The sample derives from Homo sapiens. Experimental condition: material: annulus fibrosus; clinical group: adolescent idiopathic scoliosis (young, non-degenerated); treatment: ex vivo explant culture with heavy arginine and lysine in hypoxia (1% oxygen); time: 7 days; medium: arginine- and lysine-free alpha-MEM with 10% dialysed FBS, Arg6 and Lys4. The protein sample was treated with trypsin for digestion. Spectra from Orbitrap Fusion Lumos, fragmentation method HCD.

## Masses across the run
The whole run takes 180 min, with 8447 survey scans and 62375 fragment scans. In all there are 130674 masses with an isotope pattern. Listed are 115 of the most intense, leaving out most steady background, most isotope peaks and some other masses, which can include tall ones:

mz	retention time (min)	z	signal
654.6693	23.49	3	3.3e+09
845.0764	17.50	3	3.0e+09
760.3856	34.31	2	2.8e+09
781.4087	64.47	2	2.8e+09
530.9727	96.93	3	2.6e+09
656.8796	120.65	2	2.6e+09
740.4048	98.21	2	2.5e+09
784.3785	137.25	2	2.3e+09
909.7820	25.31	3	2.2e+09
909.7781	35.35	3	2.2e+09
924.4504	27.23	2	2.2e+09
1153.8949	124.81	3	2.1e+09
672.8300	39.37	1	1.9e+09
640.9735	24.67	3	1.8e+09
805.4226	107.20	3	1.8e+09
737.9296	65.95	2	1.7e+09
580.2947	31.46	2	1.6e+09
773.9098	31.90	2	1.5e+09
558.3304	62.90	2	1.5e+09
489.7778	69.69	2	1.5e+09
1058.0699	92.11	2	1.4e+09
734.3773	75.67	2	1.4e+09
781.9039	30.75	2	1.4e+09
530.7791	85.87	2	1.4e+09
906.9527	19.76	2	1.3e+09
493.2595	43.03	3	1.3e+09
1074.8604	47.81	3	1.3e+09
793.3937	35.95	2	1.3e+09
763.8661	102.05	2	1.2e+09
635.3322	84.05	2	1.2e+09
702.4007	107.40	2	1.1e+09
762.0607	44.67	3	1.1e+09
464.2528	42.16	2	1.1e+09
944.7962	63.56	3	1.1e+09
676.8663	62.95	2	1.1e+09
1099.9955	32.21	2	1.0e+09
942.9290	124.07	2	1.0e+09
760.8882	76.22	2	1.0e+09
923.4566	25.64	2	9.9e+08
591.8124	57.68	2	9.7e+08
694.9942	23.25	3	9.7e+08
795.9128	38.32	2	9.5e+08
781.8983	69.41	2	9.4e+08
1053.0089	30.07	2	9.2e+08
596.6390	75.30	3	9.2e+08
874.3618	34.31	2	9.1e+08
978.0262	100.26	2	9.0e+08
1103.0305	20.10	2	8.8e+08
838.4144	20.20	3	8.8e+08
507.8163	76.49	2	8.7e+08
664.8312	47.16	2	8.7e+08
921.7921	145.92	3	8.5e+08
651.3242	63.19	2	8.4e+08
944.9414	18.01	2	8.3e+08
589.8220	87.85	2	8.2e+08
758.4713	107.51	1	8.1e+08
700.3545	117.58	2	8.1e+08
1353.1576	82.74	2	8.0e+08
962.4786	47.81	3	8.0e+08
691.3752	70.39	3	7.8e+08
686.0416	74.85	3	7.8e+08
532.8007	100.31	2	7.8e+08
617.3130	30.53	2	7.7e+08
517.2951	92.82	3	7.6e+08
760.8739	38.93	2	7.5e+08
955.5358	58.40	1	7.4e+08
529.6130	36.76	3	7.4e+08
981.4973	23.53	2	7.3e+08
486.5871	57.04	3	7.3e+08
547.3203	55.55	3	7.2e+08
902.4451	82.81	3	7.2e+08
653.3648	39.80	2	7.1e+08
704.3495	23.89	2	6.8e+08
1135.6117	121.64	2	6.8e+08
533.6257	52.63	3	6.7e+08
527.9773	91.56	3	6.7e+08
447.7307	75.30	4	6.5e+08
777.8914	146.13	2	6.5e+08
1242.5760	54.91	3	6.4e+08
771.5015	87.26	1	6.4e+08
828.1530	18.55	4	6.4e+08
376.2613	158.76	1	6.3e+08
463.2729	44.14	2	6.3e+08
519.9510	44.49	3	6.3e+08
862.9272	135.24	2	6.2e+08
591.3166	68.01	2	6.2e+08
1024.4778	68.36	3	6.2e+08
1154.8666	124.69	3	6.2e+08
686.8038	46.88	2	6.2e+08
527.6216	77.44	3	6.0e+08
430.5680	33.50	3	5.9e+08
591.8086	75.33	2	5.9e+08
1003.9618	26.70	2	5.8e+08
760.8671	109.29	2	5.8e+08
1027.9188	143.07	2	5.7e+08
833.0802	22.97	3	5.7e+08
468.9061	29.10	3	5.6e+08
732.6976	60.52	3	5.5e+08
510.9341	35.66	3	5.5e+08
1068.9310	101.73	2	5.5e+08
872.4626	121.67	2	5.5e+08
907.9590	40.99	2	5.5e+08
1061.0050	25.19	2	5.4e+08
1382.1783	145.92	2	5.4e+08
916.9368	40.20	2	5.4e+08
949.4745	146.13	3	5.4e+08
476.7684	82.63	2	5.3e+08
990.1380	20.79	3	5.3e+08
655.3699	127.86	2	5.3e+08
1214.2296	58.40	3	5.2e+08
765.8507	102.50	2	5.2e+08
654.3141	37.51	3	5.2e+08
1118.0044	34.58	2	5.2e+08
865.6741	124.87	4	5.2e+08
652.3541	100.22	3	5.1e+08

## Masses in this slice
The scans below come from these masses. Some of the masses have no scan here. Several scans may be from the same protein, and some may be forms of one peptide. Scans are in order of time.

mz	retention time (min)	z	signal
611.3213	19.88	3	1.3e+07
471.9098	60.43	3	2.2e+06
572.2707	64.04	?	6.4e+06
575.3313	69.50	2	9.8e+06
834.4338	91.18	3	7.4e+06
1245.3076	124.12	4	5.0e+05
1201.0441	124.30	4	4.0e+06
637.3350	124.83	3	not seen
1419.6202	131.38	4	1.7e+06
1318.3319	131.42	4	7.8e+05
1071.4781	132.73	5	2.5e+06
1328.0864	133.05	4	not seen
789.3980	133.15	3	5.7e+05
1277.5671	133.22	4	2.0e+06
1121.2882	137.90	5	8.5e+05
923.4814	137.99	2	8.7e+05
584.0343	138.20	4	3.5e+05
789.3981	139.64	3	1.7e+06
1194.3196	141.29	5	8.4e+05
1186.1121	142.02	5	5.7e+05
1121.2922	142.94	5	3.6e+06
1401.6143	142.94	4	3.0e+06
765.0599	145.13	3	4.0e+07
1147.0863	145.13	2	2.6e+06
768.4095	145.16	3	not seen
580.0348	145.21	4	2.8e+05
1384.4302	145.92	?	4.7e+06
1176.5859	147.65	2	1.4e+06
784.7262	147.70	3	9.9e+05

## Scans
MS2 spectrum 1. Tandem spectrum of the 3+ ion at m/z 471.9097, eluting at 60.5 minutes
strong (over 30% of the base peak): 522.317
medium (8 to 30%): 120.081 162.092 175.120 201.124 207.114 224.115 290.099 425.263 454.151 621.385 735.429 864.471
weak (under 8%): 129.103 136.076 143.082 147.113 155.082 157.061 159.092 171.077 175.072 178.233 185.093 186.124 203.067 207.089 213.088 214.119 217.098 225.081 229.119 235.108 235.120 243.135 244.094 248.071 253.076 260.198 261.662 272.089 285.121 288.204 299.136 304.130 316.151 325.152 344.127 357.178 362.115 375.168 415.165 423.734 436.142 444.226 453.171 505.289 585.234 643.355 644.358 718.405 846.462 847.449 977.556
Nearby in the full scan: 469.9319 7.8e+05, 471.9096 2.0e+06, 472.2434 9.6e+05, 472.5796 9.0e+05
Likeliest peptide: FSSDLENVPHLR [secure]
Fragment annotation:
ion	m/z
imm(F)	120.081
SS-H2O internal	157.061
SS internal	175.072
y1	175.120
NV-CO internal	186.124
DL-CO internal	201.124
SD internal	203.067
a2	207.114
NV internal	214.119
b2-H2O	217.098
DL internal	229.119
b2	235.108
PH internal	235.120
LE internal	243.135
EN internal	244.094
y4 2+	261.662
SSD-H2O internal	272.089
y2	288.204
SSD internal	290.099
b3-H2O	304.130
SDL internal	316.151
LEN internal	357.178
y7-H2O 2+	423.734
y3	425.263
y4-NH3	505.289
y4	522.317
y5	621.385
y6-NH3	718.405
y6	735.429
y7-H2O	846.462
y7-NH3	847.449
y7	864.471
y8	977.556

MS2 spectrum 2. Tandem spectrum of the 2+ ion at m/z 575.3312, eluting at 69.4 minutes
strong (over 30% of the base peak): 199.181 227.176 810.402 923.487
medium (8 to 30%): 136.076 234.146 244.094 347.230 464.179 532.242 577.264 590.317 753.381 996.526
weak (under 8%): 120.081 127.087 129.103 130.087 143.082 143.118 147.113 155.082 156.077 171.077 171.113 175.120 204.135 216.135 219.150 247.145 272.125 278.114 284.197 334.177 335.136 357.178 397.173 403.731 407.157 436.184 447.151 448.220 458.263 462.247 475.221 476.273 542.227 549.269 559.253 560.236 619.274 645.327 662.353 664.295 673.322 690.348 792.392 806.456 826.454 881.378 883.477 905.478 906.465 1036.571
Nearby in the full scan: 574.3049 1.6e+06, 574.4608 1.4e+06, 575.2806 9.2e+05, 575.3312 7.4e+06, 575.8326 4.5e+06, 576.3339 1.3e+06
Likeliest peptide: LLLGYNEISK [secure]
Fragment annotation:
ion	m/z
y1-H2O	129.103
y1-NH3	130.087
imm(Y)	136.076
LG-CO internal	143.118
y1	147.113
LG internal	171.113
a2	199.181
y2-H2O	216.135
b2	227.176
y2	234.146
NE internal	244.094
YN internal	278.114
LLG internal	284.197
LGY internal	334.177
GYN internal	335.136
y3	347.230
NEI internal	357.178
YNE internal	407.157
LGYN internal	448.220
y4-H2O	458.263
y8 2+	462.247
GYNE internal	464.179
y4	476.273
y5	590.317
y6	753.381
y7-H2O	792.392
y7	810.402
y8-H2O	905.478
y8-NH3	906.465
y8	923.487
y9	1036.571

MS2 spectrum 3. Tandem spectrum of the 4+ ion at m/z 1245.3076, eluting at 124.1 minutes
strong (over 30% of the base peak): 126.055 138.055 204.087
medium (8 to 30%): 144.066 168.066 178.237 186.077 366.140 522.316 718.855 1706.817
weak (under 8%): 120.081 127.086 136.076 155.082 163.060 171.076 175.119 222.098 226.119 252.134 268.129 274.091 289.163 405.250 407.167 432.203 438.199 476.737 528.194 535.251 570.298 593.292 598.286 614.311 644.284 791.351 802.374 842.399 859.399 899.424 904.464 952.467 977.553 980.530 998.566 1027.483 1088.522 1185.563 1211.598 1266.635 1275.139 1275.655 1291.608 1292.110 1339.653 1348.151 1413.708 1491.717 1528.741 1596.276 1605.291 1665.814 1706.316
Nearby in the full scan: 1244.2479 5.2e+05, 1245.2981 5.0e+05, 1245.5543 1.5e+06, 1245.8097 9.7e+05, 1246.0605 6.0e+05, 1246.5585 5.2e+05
Likeliest peptide: unassigned

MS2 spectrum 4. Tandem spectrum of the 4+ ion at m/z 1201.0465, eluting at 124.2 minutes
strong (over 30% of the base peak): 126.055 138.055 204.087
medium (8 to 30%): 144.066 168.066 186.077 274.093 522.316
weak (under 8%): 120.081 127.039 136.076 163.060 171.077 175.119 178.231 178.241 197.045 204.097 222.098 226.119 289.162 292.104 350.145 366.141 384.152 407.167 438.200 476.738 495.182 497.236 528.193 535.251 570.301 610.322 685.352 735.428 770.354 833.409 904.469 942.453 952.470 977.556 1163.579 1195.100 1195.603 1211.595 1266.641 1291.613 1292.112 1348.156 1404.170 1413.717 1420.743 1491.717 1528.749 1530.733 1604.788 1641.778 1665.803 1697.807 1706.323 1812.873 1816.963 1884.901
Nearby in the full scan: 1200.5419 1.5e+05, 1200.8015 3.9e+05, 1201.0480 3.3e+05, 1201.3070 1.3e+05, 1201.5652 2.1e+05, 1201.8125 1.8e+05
Likeliest peptide: INGTQIC[Carbamidomethyl]PNDLVAFHDFSSDLENVPHLR with an N-glycan of about 1591 Da, composition not settled, taking the precursor as the M+2 isotope peak [probable]
Fragment annotation:
ion	m/z
imm(F)	120.081
HexNAc fragment oxonium	138.055
HexNAc fragment oxonium	144.066
HexNAc-2H2O oxonium	168.066
y1	175.119
HexNAc-H2O oxonium	186.077
HexNAc oxonium	204.087
HexHexNAc oxonium	366.141
b5-NH3	497.236
y4	522.316
Hex2HexNAc oxonium	528.193
b6-NH3	610.322
y6	735.428
b7-NH3	770.354
y14 2+	833.409
y16 2+	942.453
y8	977.556
y21 2+	1211.595
y11	1266.641
y22 2+	1291.613
y22 2+ isotope	1292.112
y23 2+	1348.156
y12	1413.717
y13	1528.749
Y0 2+	1604.788
y14	1665.803
Y1 2+	1706.323
y15	1812.873

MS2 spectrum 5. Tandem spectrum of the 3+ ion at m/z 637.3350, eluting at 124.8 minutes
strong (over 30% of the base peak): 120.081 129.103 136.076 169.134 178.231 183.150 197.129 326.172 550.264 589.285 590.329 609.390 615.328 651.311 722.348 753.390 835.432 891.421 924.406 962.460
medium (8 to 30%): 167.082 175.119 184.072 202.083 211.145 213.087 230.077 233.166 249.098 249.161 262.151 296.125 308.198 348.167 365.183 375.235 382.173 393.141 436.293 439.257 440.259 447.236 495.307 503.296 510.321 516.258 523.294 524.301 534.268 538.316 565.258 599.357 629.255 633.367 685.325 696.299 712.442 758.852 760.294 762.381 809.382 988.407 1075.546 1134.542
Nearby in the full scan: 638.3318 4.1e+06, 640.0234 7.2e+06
Likeliest peptide: YLKPPIPLDLMM[Oxidation]C[Carbamidomethyl]FR [favoured]
Fragment annotation:
ion	m/z
imm(F)	120.081
imm(Y)	136.076
y1	175.119
a2	249.161
y4-CH4SO	565.258
b5	599.357
y4	629.255
y5-CH4SO	696.299
b6	712.442
y5	760.294
y6-CH4SO	809.382
y7-CH4SO	924.406
y7	988.407
y9-CH4SO	1134.542

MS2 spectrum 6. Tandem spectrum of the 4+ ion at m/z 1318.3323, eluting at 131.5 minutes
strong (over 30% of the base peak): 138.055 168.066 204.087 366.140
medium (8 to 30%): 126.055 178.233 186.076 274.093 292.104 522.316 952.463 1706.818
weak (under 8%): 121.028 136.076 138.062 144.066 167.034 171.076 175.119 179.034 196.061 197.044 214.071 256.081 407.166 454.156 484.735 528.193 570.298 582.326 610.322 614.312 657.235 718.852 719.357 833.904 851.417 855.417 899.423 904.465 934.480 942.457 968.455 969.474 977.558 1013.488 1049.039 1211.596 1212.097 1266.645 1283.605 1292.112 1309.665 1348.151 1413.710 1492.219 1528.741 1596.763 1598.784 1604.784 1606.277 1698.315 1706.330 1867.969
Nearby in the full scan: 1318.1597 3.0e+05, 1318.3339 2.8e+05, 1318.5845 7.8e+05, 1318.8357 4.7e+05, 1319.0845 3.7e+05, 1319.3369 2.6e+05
Likeliest peptide: INGTQIC[Carbamidomethyl]PNDLVAFHDFSSDLENVPHLR, glycosylated (about 2061 Da of glycan, composition uncertain), taking the precursor as the M+1 isotope peak [probable]
Fragment annotation:
ion	m/z
HexNAc fragment oxonium	138.055
HexNAc fragment oxonium	144.066
HexNAc-2H2O oxonium	168.066
y1	175.119
HexNAc-H2O oxonium	186.076
HexNAc oxonium	204.087
HexHexNAc oxonium	366.140
y4	522.316
Hex2HexNAc oxonium	528.193
b6-NH3	610.322
y16 2+	942.457
y8	977.558
y21 2+	1211.596
y21 2+ isotope	1212.097
y11	1266.645
y23 2+	1348.151
y12	1413.710
y13	1528.741
Y0 2+	1604.784
Y1 2+	1706.330
Y1 2+ isotope	1706.818

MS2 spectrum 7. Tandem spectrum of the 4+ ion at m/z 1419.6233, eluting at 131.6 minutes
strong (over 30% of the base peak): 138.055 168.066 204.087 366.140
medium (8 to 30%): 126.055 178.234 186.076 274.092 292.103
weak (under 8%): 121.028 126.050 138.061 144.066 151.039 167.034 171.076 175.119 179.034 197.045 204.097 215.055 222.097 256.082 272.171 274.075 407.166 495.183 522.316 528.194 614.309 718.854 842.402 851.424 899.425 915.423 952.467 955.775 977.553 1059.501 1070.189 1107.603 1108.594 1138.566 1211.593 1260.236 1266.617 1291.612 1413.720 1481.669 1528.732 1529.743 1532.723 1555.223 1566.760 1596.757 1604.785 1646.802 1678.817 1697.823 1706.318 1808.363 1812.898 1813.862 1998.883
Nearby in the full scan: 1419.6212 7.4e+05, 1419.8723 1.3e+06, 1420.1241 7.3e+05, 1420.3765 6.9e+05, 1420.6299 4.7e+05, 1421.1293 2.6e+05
Likeliest peptide: INGTQIC[Carbamidomethyl]PNDLVAFHDFSSDLENVPHLR carrying about 2467 Da of N-glycan of unsettled composition [probable]
Fragment annotation:
ion	m/z
HexNAc fragment oxonium	138.055
HexNAc fragment oxonium	144.066
HexNAc-2H2O oxonium	168.066
y1	175.119
HexNAc-H2O oxonium	186.076
HexNAc oxonium	204.087
HexHexNAc oxonium	366.140
y4	522.316
Hex2HexNAc oxonium	528.194
y8	977.553
Y0 3+	1070.189
y21 2+	1211.593
y22 2+	1291.612
y12	1413.720
y13	1528.732
y13 isotope	1529.743
Y0 2+	1604.785
Y1 2+	1706.318

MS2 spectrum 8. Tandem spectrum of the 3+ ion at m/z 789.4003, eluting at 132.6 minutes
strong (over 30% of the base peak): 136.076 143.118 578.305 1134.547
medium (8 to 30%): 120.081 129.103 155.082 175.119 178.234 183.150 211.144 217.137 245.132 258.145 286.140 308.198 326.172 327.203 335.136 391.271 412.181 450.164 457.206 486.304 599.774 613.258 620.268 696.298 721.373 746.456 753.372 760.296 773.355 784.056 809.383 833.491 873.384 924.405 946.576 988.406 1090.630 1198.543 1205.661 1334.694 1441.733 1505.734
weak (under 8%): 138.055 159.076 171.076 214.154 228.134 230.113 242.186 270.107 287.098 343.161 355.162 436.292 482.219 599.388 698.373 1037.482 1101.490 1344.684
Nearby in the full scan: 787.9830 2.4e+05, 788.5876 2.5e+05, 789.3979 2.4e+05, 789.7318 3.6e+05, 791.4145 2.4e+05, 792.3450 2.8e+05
Likeliest peptide: [Carbamidomethyl]-LDGNYLKPPIPLDLM[Oxidation]MC[Carbamidomethyl]FR [favoured]
Fragment annotation:
ion	m/z
imm(F)	120.081
imm(Y)	136.076
a1	143.118
y1	175.119
a2	258.145
b2	286.140
DGN internal	287.098
PPI internal	308.198
PLD internal	326.172
GNY internal	335.136
b3	343.161
LKPP internal	436.292
DGNY internal	450.164
b4	457.206
y3	482.219
y9 2+	599.774
y4	613.258
b5	620.268
y5-CH4SO	696.298
y12-CH4SO 2+	721.373
y12 2+	753.372
y5	760.296
y6-CH4SO	809.383
y6	873.384
y7-CH4SO	924.405
y7	988.406
y8	1101.490
y9-CH4SO	1134.547
y9	1198.543
y11-CH4SO	1344.684
y12-CH4SO	1441.733
y12	1505.734

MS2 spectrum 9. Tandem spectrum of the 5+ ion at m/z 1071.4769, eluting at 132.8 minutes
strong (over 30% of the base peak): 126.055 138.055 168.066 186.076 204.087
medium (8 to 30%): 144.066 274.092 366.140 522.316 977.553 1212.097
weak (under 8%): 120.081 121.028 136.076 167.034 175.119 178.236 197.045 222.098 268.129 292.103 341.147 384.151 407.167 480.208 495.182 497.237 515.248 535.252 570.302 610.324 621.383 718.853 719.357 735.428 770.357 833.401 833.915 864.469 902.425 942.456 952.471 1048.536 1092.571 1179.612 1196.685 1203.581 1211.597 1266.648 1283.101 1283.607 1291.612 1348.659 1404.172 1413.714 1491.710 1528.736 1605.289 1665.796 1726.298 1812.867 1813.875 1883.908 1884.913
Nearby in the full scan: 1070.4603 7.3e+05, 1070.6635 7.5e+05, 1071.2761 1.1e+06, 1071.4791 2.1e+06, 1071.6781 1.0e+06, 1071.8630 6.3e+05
Likeliest peptide: no reliable match

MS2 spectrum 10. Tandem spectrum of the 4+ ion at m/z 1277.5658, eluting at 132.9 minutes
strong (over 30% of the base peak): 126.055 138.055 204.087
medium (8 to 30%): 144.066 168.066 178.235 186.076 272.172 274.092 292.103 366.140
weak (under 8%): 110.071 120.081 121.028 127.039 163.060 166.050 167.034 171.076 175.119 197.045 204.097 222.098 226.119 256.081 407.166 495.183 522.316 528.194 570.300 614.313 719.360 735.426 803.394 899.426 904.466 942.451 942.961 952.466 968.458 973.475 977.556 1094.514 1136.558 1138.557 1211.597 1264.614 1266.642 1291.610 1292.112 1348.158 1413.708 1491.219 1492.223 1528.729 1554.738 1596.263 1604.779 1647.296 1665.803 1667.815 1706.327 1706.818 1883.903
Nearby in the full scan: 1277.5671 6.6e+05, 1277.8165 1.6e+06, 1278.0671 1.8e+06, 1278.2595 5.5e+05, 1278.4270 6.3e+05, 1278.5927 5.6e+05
Likeliest peptide: INGTQIC[Carbamidomethyl]PNDLVAFHDFSSDLENVPHLR plus an N-glycan near 1899 Da; its composition is open [probable]
Fragment annotation:
ion	m/z
imm(H)	110.071
imm(F)	120.081
HexNAc fragment oxonium	138.055
HexNAc fragment oxonium	144.066
HexNAc-2H2O oxonium	168.066
y1	175.119
HexNAc-H2O oxonium	186.076
HexNAc oxonium	204.087
HexHexNAc oxonium	366.140
y4	522.316
Hex2HexNAc oxonium	528.194
y6	735.426
y16 2+	942.451
y16 2+ isotope	942.961
y8	977.556
y21 2+	1211.597
y11	1266.642
y22 2+	1291.610
y22 2+ isotope	1292.112
y23 2+	1348.158
y12	1413.708
y26 2+	1491.219
y13	1528.729
Y0 2+	1604.779
y14	1665.803
Y1 2+	1706.327
Y1 2+ isotope	1706.818
y16	1883.903

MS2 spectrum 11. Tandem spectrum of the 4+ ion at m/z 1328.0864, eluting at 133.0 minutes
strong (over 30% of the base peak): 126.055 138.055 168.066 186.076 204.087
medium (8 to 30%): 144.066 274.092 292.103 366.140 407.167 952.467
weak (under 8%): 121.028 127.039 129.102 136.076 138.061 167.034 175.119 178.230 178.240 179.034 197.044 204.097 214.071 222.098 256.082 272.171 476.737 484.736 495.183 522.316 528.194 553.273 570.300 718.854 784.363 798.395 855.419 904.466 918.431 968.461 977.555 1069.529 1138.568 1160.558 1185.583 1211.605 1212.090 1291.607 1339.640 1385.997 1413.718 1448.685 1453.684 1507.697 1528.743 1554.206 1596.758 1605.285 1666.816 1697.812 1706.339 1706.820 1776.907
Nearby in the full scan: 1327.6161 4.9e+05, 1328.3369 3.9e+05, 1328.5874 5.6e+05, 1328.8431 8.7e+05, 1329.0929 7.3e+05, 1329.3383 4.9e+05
Likeliest peptide: no confident match

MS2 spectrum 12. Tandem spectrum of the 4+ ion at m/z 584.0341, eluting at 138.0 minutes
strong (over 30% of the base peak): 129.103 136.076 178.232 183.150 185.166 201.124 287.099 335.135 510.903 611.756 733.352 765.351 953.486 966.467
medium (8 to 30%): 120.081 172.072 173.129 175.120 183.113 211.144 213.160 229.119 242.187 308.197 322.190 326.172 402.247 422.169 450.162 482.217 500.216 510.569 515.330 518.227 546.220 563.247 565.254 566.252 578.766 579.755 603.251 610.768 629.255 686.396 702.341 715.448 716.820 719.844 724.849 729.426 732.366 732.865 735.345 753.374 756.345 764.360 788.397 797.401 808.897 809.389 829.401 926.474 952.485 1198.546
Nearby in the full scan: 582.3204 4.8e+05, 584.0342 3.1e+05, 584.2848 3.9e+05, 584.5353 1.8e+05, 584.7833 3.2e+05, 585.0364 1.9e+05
Likeliest peptide: LDGNYLKPPIPLDLMM[Oxidation]C[Carbamidomethyl]FR + an aluminium ion in place of three protons (+23.958 Da) (site open) [probable]
Fragment annotation:
ion	m/z
imm(F)	120.081
imm(Y)	136.076
y1	175.120
a2	201.124
b2	229.119
DGN internal	287.099
PPI internal	308.197
y2	322.190
GNY internal	335.135
DGNY internal	450.162
y3	482.217
b5-NH3	546.220
b5	563.247
y4-CH4SO	565.254
y9-CH4SO 2+	579.755
y9 2+	611.756
y4	629.255
y17 3+	702.341
y11 2+	716.820
y12-CH4SO 2+	733.352
y12-H2O 2+	756.345
y12 2+	765.351
y13-CH4SO 2+	797.401
y13 2+	829.401

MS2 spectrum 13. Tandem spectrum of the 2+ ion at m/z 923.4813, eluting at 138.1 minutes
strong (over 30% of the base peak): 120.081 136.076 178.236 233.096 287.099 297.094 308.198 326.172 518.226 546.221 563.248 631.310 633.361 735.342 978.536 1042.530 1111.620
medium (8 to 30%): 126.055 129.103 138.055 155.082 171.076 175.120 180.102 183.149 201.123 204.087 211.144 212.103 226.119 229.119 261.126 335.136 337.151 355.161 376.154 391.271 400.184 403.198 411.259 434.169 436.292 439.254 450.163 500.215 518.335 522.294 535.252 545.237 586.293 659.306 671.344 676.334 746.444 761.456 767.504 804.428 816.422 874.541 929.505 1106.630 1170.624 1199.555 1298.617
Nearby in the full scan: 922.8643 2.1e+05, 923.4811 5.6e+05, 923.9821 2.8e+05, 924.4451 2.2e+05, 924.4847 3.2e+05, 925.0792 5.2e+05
Likeliest peptide: LDGNYLKPPIPLDLM[Oxidation]M [uncertain] / LDGNYLKPPIPLDLMM[Oxidation] [outside chance]
Fragment annotation (top candidate):
ion	m/z
imm(Y)	136.076
a2	201.123
b2	229.119
y2-CH4SO	233.096
DGN internal	287.099
y2	297.094
PPI internal	308.198
PLD internal	326.172
GNY internal	335.136
DLM[Oxidation] internal	376.154
b4	400.184
LKPP internal	436.292
IPLD internal	439.254
DGNY internal	450.163
PPIPL internal	518.335
a5	535.252
b5-H2O	545.237
b5-NH3	546.221
b5	563.248
PLDLM[Oxidation] internal	586.293
y11-H2O 2+	633.361
b6-NH3	659.306
y6-CH4SO	671.344
b6	676.334
y6	735.342
b7	804.428
y9-CH4SO	978.536
y9	1042.530
y10-CH4SO	1106.630
b10	1111.620
y10	1170.624

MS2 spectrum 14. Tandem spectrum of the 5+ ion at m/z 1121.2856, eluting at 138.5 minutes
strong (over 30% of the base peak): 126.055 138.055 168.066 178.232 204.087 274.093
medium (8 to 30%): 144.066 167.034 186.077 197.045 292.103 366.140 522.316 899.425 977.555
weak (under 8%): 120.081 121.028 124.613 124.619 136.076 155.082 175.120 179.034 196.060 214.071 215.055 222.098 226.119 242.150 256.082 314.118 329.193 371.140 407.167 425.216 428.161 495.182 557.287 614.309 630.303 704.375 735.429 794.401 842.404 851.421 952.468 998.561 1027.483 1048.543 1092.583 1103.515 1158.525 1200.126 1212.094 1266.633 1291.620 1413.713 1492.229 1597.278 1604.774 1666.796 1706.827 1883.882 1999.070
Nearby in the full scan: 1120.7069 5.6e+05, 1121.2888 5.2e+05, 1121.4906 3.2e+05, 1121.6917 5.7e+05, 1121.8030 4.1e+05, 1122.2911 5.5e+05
Likeliest peptide: none found

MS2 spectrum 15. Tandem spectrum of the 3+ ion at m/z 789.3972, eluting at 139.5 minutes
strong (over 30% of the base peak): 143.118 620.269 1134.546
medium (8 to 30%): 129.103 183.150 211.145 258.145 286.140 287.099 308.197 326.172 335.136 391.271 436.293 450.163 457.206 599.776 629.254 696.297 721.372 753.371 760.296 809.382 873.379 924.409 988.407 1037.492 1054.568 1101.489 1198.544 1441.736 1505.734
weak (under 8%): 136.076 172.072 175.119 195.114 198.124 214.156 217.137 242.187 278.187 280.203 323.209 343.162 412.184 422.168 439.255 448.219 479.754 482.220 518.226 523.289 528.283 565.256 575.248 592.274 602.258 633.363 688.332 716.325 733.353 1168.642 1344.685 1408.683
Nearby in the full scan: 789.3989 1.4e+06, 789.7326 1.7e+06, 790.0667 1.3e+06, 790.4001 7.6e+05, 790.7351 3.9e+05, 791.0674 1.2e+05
Against scan 12, this peptide measures about 33.06 Da heavier. The peaks in common include that scan's y1, y3 and y4.
Likeliest peptide: [Carbamidomethyl]-LDGNYLKPPIPLDLMM[Oxidation]C[Carbamidomethyl]FR [favoured]
Fragment annotation:
ion	m/z
imm(Y)	136.076
a1	143.118
GN internal	172.072
y1	175.119
PI-CO internal	183.150
PP internal	195.114
PI internal	211.145
LK internal	242.187
a2	258.145
b2	286.140
DGN internal	287.099
PPI internal	308.197
KPP internal	323.209
PLD internal	326.172
GNY internal	335.136
b3	343.162
LKPP internal	436.293
IPLD internal	439.255
GNYL internal	448.219
DGNY internal	450.163
b4	457.206
b8 2+	479.754
y3	482.220
b9 2+	528.283
y4-CH4SO	565.256
a5	592.274
y9 2+	599.776
b5-H2O	602.258
b5	620.269
y4	629.254
PPIPLD internal	633.363
y5-CH4SO	696.297
b6-NH3	716.325
y12-CH4SO 2+	721.372
b6	733.353
y12 2+	753.371
y5	760.296
y6-CH4SO	809.382
y6	873.379
y7-CH4SO	924.409
y7	988.407
y8-CH4SO	1037.492
y8	1101.489
y9-CH4SO	1134.546
b10	1168.642
y9	1198.544
y11-CH4SO	1344.685
y11	1408.683
y12-CH4SO	1441.736
y12	1505.734

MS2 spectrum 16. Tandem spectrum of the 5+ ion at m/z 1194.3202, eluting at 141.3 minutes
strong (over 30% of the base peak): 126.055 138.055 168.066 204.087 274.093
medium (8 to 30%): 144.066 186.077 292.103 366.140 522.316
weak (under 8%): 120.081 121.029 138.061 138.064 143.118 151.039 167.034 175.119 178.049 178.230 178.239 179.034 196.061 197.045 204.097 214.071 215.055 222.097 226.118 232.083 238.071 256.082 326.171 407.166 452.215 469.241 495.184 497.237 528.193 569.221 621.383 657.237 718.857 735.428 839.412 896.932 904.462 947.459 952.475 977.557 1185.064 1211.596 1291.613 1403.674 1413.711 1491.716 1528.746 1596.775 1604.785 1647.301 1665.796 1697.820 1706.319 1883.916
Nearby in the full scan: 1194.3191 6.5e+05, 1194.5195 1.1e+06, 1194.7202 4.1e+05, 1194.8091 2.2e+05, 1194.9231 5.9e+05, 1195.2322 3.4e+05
Likeliest peptide: INGTQIC[Carbamidomethyl]PNDLVAFHDFSSDLENVPHLR plus an N-glycan near 2758 Da; its composition is open, taking the precursor as the M+1 isotope peak [probable]
Fragment annotation:
ion	m/z
imm(F)	120.081
HexNAc fragment oxonium	138.055
HexNAc fragment oxonium	144.066
HexNAc-2H2O oxonium	168.066
y1	175.119
HexNAc-H2O oxonium	186.077
HexNAc oxonium	204.087
NeuAc-H2O oxonium	274.093
NeuAc oxonium	292.103
HexHexNAc oxonium	366.140
b5-NH3	497.237
y4	522.316
Hex2HexNAc oxonium	528.193
y5	621.383
HexHexNAcNeuAc oxonium	657.237
y6	735.428
y8	977.557
y21 2+	1211.596
y22 2+	1291.613
y24-NH3 2+	1403.674
y12	1413.711
y13	1528.746
Y0 2+	1604.785
y14	1665.796
Y1 2+	1706.319
y16	1883.916

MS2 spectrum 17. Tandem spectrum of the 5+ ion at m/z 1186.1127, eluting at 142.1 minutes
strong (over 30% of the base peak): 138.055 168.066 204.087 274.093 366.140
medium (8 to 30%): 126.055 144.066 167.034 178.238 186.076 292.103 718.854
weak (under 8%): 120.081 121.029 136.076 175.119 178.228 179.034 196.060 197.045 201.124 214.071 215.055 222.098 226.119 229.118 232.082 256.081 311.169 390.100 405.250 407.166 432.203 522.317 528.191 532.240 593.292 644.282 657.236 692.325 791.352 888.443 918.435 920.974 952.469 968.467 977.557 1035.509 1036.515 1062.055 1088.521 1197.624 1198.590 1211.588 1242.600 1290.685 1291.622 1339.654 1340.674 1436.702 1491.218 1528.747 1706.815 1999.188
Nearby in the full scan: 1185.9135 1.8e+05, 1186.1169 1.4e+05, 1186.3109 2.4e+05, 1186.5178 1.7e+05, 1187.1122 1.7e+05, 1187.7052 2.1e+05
Likeliest peptide: no confident match

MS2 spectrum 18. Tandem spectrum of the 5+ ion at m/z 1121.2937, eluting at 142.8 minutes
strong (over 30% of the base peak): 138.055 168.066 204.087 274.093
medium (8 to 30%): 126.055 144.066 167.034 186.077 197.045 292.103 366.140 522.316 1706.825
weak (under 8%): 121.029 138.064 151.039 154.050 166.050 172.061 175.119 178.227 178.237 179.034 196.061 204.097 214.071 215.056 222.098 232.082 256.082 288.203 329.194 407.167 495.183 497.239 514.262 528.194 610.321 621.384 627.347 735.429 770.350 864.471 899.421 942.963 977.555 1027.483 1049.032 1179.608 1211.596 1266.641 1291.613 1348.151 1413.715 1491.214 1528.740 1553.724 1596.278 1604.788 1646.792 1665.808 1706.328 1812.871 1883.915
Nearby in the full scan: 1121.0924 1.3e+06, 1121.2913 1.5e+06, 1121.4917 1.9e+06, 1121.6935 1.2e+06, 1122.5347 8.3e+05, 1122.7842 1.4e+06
Likeliest peptide: INGTQIC[Carbamidomethyl]PNDLVAFHDFSSDLENVPHLR with an N-glycan of about 2394 Da, composition not settled [probable]
Fragment annotation:
ion	m/z
HexNAc fragment oxonium	138.055
HexNAc fragment oxonium	144.066
HexNAc-2H2O oxonium	168.066
y1	175.119
HexNAc-H2O oxonium	186.077
HexNAc oxonium	204.087
y2	288.203
HexHexNAc oxonium	366.140
b5-NH3	497.239
b5	514.262
y4	522.316
Hex2HexNAc oxonium	528.194
b6-NH3	610.321
y5	621.384
b6	627.347
y6	735.429
b7-NH3	770.350
y7	864.471
y8	977.555
y10	1179.608
y21 2+	1211.596
y11	1266.641
y22 2+	1291.613
y23 2+	1348.151
y12	1413.715
y26 2+	1491.214
y13	1528.740
Y0 2+	1604.788
y14	1665.808
Y1 2+	1706.328
Y1 2+ isotope	1706.825
y15	1812.871
y16	1883.915

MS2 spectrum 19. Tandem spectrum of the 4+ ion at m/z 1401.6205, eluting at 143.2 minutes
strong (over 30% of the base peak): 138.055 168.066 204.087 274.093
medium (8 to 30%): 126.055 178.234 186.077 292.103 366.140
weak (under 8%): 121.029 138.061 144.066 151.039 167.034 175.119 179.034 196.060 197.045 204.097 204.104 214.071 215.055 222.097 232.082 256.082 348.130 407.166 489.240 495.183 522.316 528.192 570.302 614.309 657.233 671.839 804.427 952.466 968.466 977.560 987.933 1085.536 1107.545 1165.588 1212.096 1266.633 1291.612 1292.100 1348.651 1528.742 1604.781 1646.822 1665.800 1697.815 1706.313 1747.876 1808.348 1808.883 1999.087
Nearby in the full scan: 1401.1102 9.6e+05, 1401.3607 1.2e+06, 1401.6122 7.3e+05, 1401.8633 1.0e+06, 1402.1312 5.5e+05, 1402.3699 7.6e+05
Likeliest peptide: INGTQIC[Carbamidomethyl]PNDLVAFHDFSSDLENVPHLR with an N-glycan of about 2394 Da, composition not settled, taking the precursor as the M+1 isotope peak [probable]
Fragment annotation:
ion	m/z
HexNAc fragment oxonium	138.055
HexNAc fragment oxonium	144.066
HexNAc-2H2O oxonium	168.066
y1	175.119
HexNAc-H2O oxonium	186.077
HexNAc oxonium	204.087
HexHexNAc oxonium	366.140
y4	522.316
Hex2HexNAc oxonium	528.192
y8	977.560
y22 2+	1291.612
y13	1528.742
Y0 2+	1604.781
y14	1665.800
Y1 2+	1706.313

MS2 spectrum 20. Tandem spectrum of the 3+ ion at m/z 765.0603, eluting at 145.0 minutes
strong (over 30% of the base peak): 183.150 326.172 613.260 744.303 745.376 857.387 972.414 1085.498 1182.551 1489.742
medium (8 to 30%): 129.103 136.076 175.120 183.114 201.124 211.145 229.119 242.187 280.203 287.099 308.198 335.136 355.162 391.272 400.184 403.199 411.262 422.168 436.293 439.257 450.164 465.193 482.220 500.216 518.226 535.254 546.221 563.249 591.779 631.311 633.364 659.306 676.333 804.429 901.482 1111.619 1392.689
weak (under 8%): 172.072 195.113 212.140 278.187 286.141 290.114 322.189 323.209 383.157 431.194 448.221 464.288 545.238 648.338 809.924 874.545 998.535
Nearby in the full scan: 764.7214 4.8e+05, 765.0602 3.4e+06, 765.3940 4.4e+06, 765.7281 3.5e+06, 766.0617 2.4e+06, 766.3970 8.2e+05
Against scan 12, this peptide measures about 39.95 Da lighter. Shared peaks include scan 12's b2, b5, y1, y2 and y3. Shifted by that mass, divided by the ion's charge: that scan's y9 2+ to 591.779, y12 2+ to 745.376.
Likeliest peptide: LDGNYLKPPIPLDLMMC[Carbamidomethyl]FR [secure]
Fragment annotation:
ion	m/z
imm(Y)	136.076
GN internal	172.072
y1	175.120
PI-CO internal	183.150
PP internal	195.113
a2	201.124
PI internal	211.145
b2	229.119
LK internal	242.187
b3	286.141
DGN internal	287.099
PPI internal	308.198
y2	322.189
KPP internal	323.209
PLD internal	326.172
GNY internal	335.136
b4-NH3	383.157
b4	400.184
LKPP internal	436.293
IPLD internal	439.257
GNYL internal	448.221
DGNY internal	450.164
y3-NH3	465.193
y3	482.220
a5	535.254
b5-H2O	545.238
b5-NH3	546.221
b5	563.249
y9 2+	591.779
y4	613.260
PPIPLD internal	633.364
a6	648.338
b6-NH3	659.306
b6	676.333
y5	744.303
y12 2+	745.376
b7	804.429
y6	857.387
b8	901.482
y7	972.414
b9	998.535
y8	1085.498
b10	1111.619
y9	1182.551
y11	1392.689
y12	1489.742

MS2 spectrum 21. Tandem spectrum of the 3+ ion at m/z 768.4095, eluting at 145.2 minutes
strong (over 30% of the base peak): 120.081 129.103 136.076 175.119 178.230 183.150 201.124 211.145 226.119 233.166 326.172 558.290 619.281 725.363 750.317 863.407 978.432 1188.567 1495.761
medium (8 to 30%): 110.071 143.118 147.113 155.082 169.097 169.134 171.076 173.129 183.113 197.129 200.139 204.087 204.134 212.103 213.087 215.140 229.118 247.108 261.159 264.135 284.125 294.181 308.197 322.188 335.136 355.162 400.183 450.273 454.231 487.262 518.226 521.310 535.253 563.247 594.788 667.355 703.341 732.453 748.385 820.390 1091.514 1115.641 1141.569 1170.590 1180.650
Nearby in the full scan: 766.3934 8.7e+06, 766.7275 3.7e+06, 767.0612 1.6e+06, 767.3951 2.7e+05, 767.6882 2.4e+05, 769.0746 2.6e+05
Relative to scan 20, this peptide measures about 10.05 Da heavier. Recurring here: scan 20's b2, b4 and b5.
Likeliest peptide: LDGNYLK[Label:2H(4)]PPIPLDLMMC[Carbamidomethyl]FR[Label:13C(6)] [secure]
Fragment annotation:
ion	m/z
imm(F)	120.081
imm(Y)	136.076
a2	201.124
b2	229.118
PPI internal	308.197
PLD internal	326.172
GNY internal	335.136
b4	400.183
a5	535.253
b5	563.247
y9 2+	594.788
y4	619.281
y12 2+	748.385
y5	750.317
y6	863.407
y7	978.432
y8	1091.514
b10	1115.641
y9	1188.567
y12	1495.761

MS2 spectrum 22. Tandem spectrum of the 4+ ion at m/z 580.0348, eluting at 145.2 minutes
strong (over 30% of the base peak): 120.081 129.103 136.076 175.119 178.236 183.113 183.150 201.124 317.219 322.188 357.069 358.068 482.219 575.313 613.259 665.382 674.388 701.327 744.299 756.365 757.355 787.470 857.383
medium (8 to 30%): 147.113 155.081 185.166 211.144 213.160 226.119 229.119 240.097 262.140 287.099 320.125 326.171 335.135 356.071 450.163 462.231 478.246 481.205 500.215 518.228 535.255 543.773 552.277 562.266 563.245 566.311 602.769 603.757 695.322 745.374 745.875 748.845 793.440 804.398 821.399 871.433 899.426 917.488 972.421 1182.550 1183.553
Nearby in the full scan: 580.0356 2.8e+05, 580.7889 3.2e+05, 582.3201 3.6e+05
Against scan 12, the neutral mass is about 16.00 Da lighter. Recurring here: that scan's b2, b5, y1, y2 and y3. Moved by the same mass, divided by the ion's charge: scan 12's y4 to 613.259, y9 2+ to 603.757, y12 2+ to 757.355, y13 2+ to 821.399.
Likeliest peptide: LDGNYLKPPIPLDLMMC[Carbamidomethyl]FR with an aluminium ion in place of three protons (+23.958 Da); the site is not settled [probable]
Fragment annotation:
ion	m/z
imm(F)	120.081
imm(Y)	136.076
y1	175.119
a2	201.124
b2	229.119
DGN internal	287.099
y2	322.188
GNY internal	335.135
DGNY internal	450.163
y3	482.219
a5	535.255
b5	563.245
y9 2+	603.757
y4	613.259
y5	744.299
y12-NH3 2+	748.845
y12 2+	757.355
y13 2+	821.399
y6	857.383

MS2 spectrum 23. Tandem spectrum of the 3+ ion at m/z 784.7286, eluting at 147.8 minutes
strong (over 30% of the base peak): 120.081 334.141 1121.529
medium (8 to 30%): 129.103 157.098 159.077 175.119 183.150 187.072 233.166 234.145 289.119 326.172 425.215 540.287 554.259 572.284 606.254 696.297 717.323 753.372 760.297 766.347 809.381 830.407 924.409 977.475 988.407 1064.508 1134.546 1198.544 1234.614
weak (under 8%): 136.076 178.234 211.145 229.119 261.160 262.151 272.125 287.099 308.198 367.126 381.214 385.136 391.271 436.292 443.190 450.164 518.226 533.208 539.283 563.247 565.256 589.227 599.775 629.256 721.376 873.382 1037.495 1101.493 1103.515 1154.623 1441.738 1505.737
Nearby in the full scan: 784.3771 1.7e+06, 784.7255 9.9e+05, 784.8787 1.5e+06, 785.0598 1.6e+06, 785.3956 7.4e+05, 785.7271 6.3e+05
Likeliest peptide: [Carbamyl]-LDGNYLKPPIPLDLMM[Oxidation]C[Carbamidomethyl]FR [probable]
Fragment annotation:
ion	m/z
imm(F)	120.081
a1	129.103
imm(Y)	136.076
b1	157.098
y1	175.119
b2	272.125
DGN internal	287.099
PPI internal	308.198
PLD internal	326.172
LKPP internal	436.292
b4	443.190
DGNY internal	450.164
y4-CH4SO	565.256
b5-NH3	589.227
y9 2+	599.775
b5	606.254
y4	629.256
y5-CH4SO	696.297
y12-CH4SO 2+	721.376
y12 2+	753.372
y5	760.297
y6-CH4SO	809.381
b7-NH3	830.407
y6	873.382
y7-CH4SO	924.409
y7	988.407
y8-CH4SO	1037.495
y8	1101.493
y9-CH4SO	1134.546
b10	1154.623
y9	1198.544
y12-CH4SO	1441.738
y12	1505.737

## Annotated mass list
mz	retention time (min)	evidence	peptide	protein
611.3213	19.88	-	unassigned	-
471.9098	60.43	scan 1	FSSDLENVPHLR	PRELP
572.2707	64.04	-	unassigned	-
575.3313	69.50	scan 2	LLLGYNEISK	OMD
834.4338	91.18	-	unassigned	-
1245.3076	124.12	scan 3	unassigned	-
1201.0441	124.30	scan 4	INGTQIC[Carbamidomethyl]PNDLVAFHDFSSDLENVPHLR, glycosylated (about 1591 Da of glycan, composition uncertain), taking the precursor as the M+2 isotope peak	PRELP
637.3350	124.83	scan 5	YLKPPIPLDLMM[Oxidation]C[Carbamidomethyl]FR (uncertain)	PRELP, if the peptide is right
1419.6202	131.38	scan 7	INGTQIC[Carbamidomethyl]PNDLVAFHDFSSDLENVPHLR plus an N-glycan near 2467 Da; its composition is open	PRELP
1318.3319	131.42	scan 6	INGTQIC[Carbamidomethyl]PNDLVAFHDFSSDLENVPHLR carrying about 2061 Da of N-glycan of unsettled composition, taking the precursor as the M+1 isotope peak	PRELP
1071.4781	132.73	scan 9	unassigned	-
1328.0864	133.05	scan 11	unassigned	-
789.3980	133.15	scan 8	[Carbamidomethyl]-LDGNYLKPPIPLDLM[Oxidation]MC[Carbamidomethyl]FR (uncertain)	PRELP, if the peptide is right
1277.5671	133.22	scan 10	INGTQIC[Carbamidomethyl]PNDLVAFHDFSSDLENVPHLR plus an N-glycan near 1899 Da; its composition is open	PRELP
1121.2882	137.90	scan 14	unassigned	-
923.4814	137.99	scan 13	LDGNYLKPPIPLDLM[Oxidation]M (site uncertain)	PRELP
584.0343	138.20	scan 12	LDGNYLKPPIPLDLMM[Oxidation]C[Carbamidomethyl]FR, carrying an aluminium ion in place of three protons (+23.958 Da) at an undetermined site	PRELP
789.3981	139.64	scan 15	[Carbamidomethyl]-LDGNYLKPPIPLDLMM[Oxidation]C[Carbamidomethyl]FR (uncertain)	PRELP, if the peptide is right
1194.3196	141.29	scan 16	INGTQIC[Carbamidomethyl]PNDLVAFHDFSSDLENVPHLR, glycosylated (about 2758 Da of glycan, composition uncertain), taking the precursor as the M+1 isotope peak	PRELP
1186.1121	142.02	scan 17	unassigned	-
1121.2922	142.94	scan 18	INGTQIC[Carbamidomethyl]PNDLVAFHDFSSDLENVPHLR with an N-glycan of about 2394 Da, composition not settled	PRELP
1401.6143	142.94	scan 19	INGTQIC[Carbamidomethyl]PNDLVAFHDFSSDLENVPHLR carrying about 2394 Da of N-glycan of unsettled composition, taking the precursor as the M+1 isotope peak	PRELP
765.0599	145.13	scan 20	LDGNYLKPPIPLDLMMC[Carbamidomethyl]FR	PRELP
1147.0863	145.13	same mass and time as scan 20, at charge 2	LDGNYLKPPIPLDLMMC[Carbamidomethyl]FR	PRELP
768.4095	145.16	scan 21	LDGNYLK[Label:2H(4)]PPIPLDLMMC[Carbamidomethyl]FR[Label:13C(6)]	PRELP
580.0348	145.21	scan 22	LDGNYLKPPIPLDLMMC[Carbamidomethyl]FR with an aluminium ion in place of three protons (+23.958 Da) (unlocalised)	PRELP
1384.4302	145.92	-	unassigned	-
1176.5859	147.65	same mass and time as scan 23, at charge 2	[Carbamyl]-LDGNYLKPPIPLDLMM[Oxidation]C[Carbamidomethyl]FR	PRELP
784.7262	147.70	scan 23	[Carbamyl]-LDGNYLKPPIPLDLMM[Oxidation]C[Carbamidomethyl]FR	PRELP

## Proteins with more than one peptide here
- Scans 1, 4, 6, 7, 10, 12, 13, 16, 18, 19, 20, 21, 22 and 23: 4 peptides of Prolargin (PRELP, P51888). These scans cover residues 326-353 and 357-375 of its 382 residues. Scans 5, 8 and 15 may belong here too.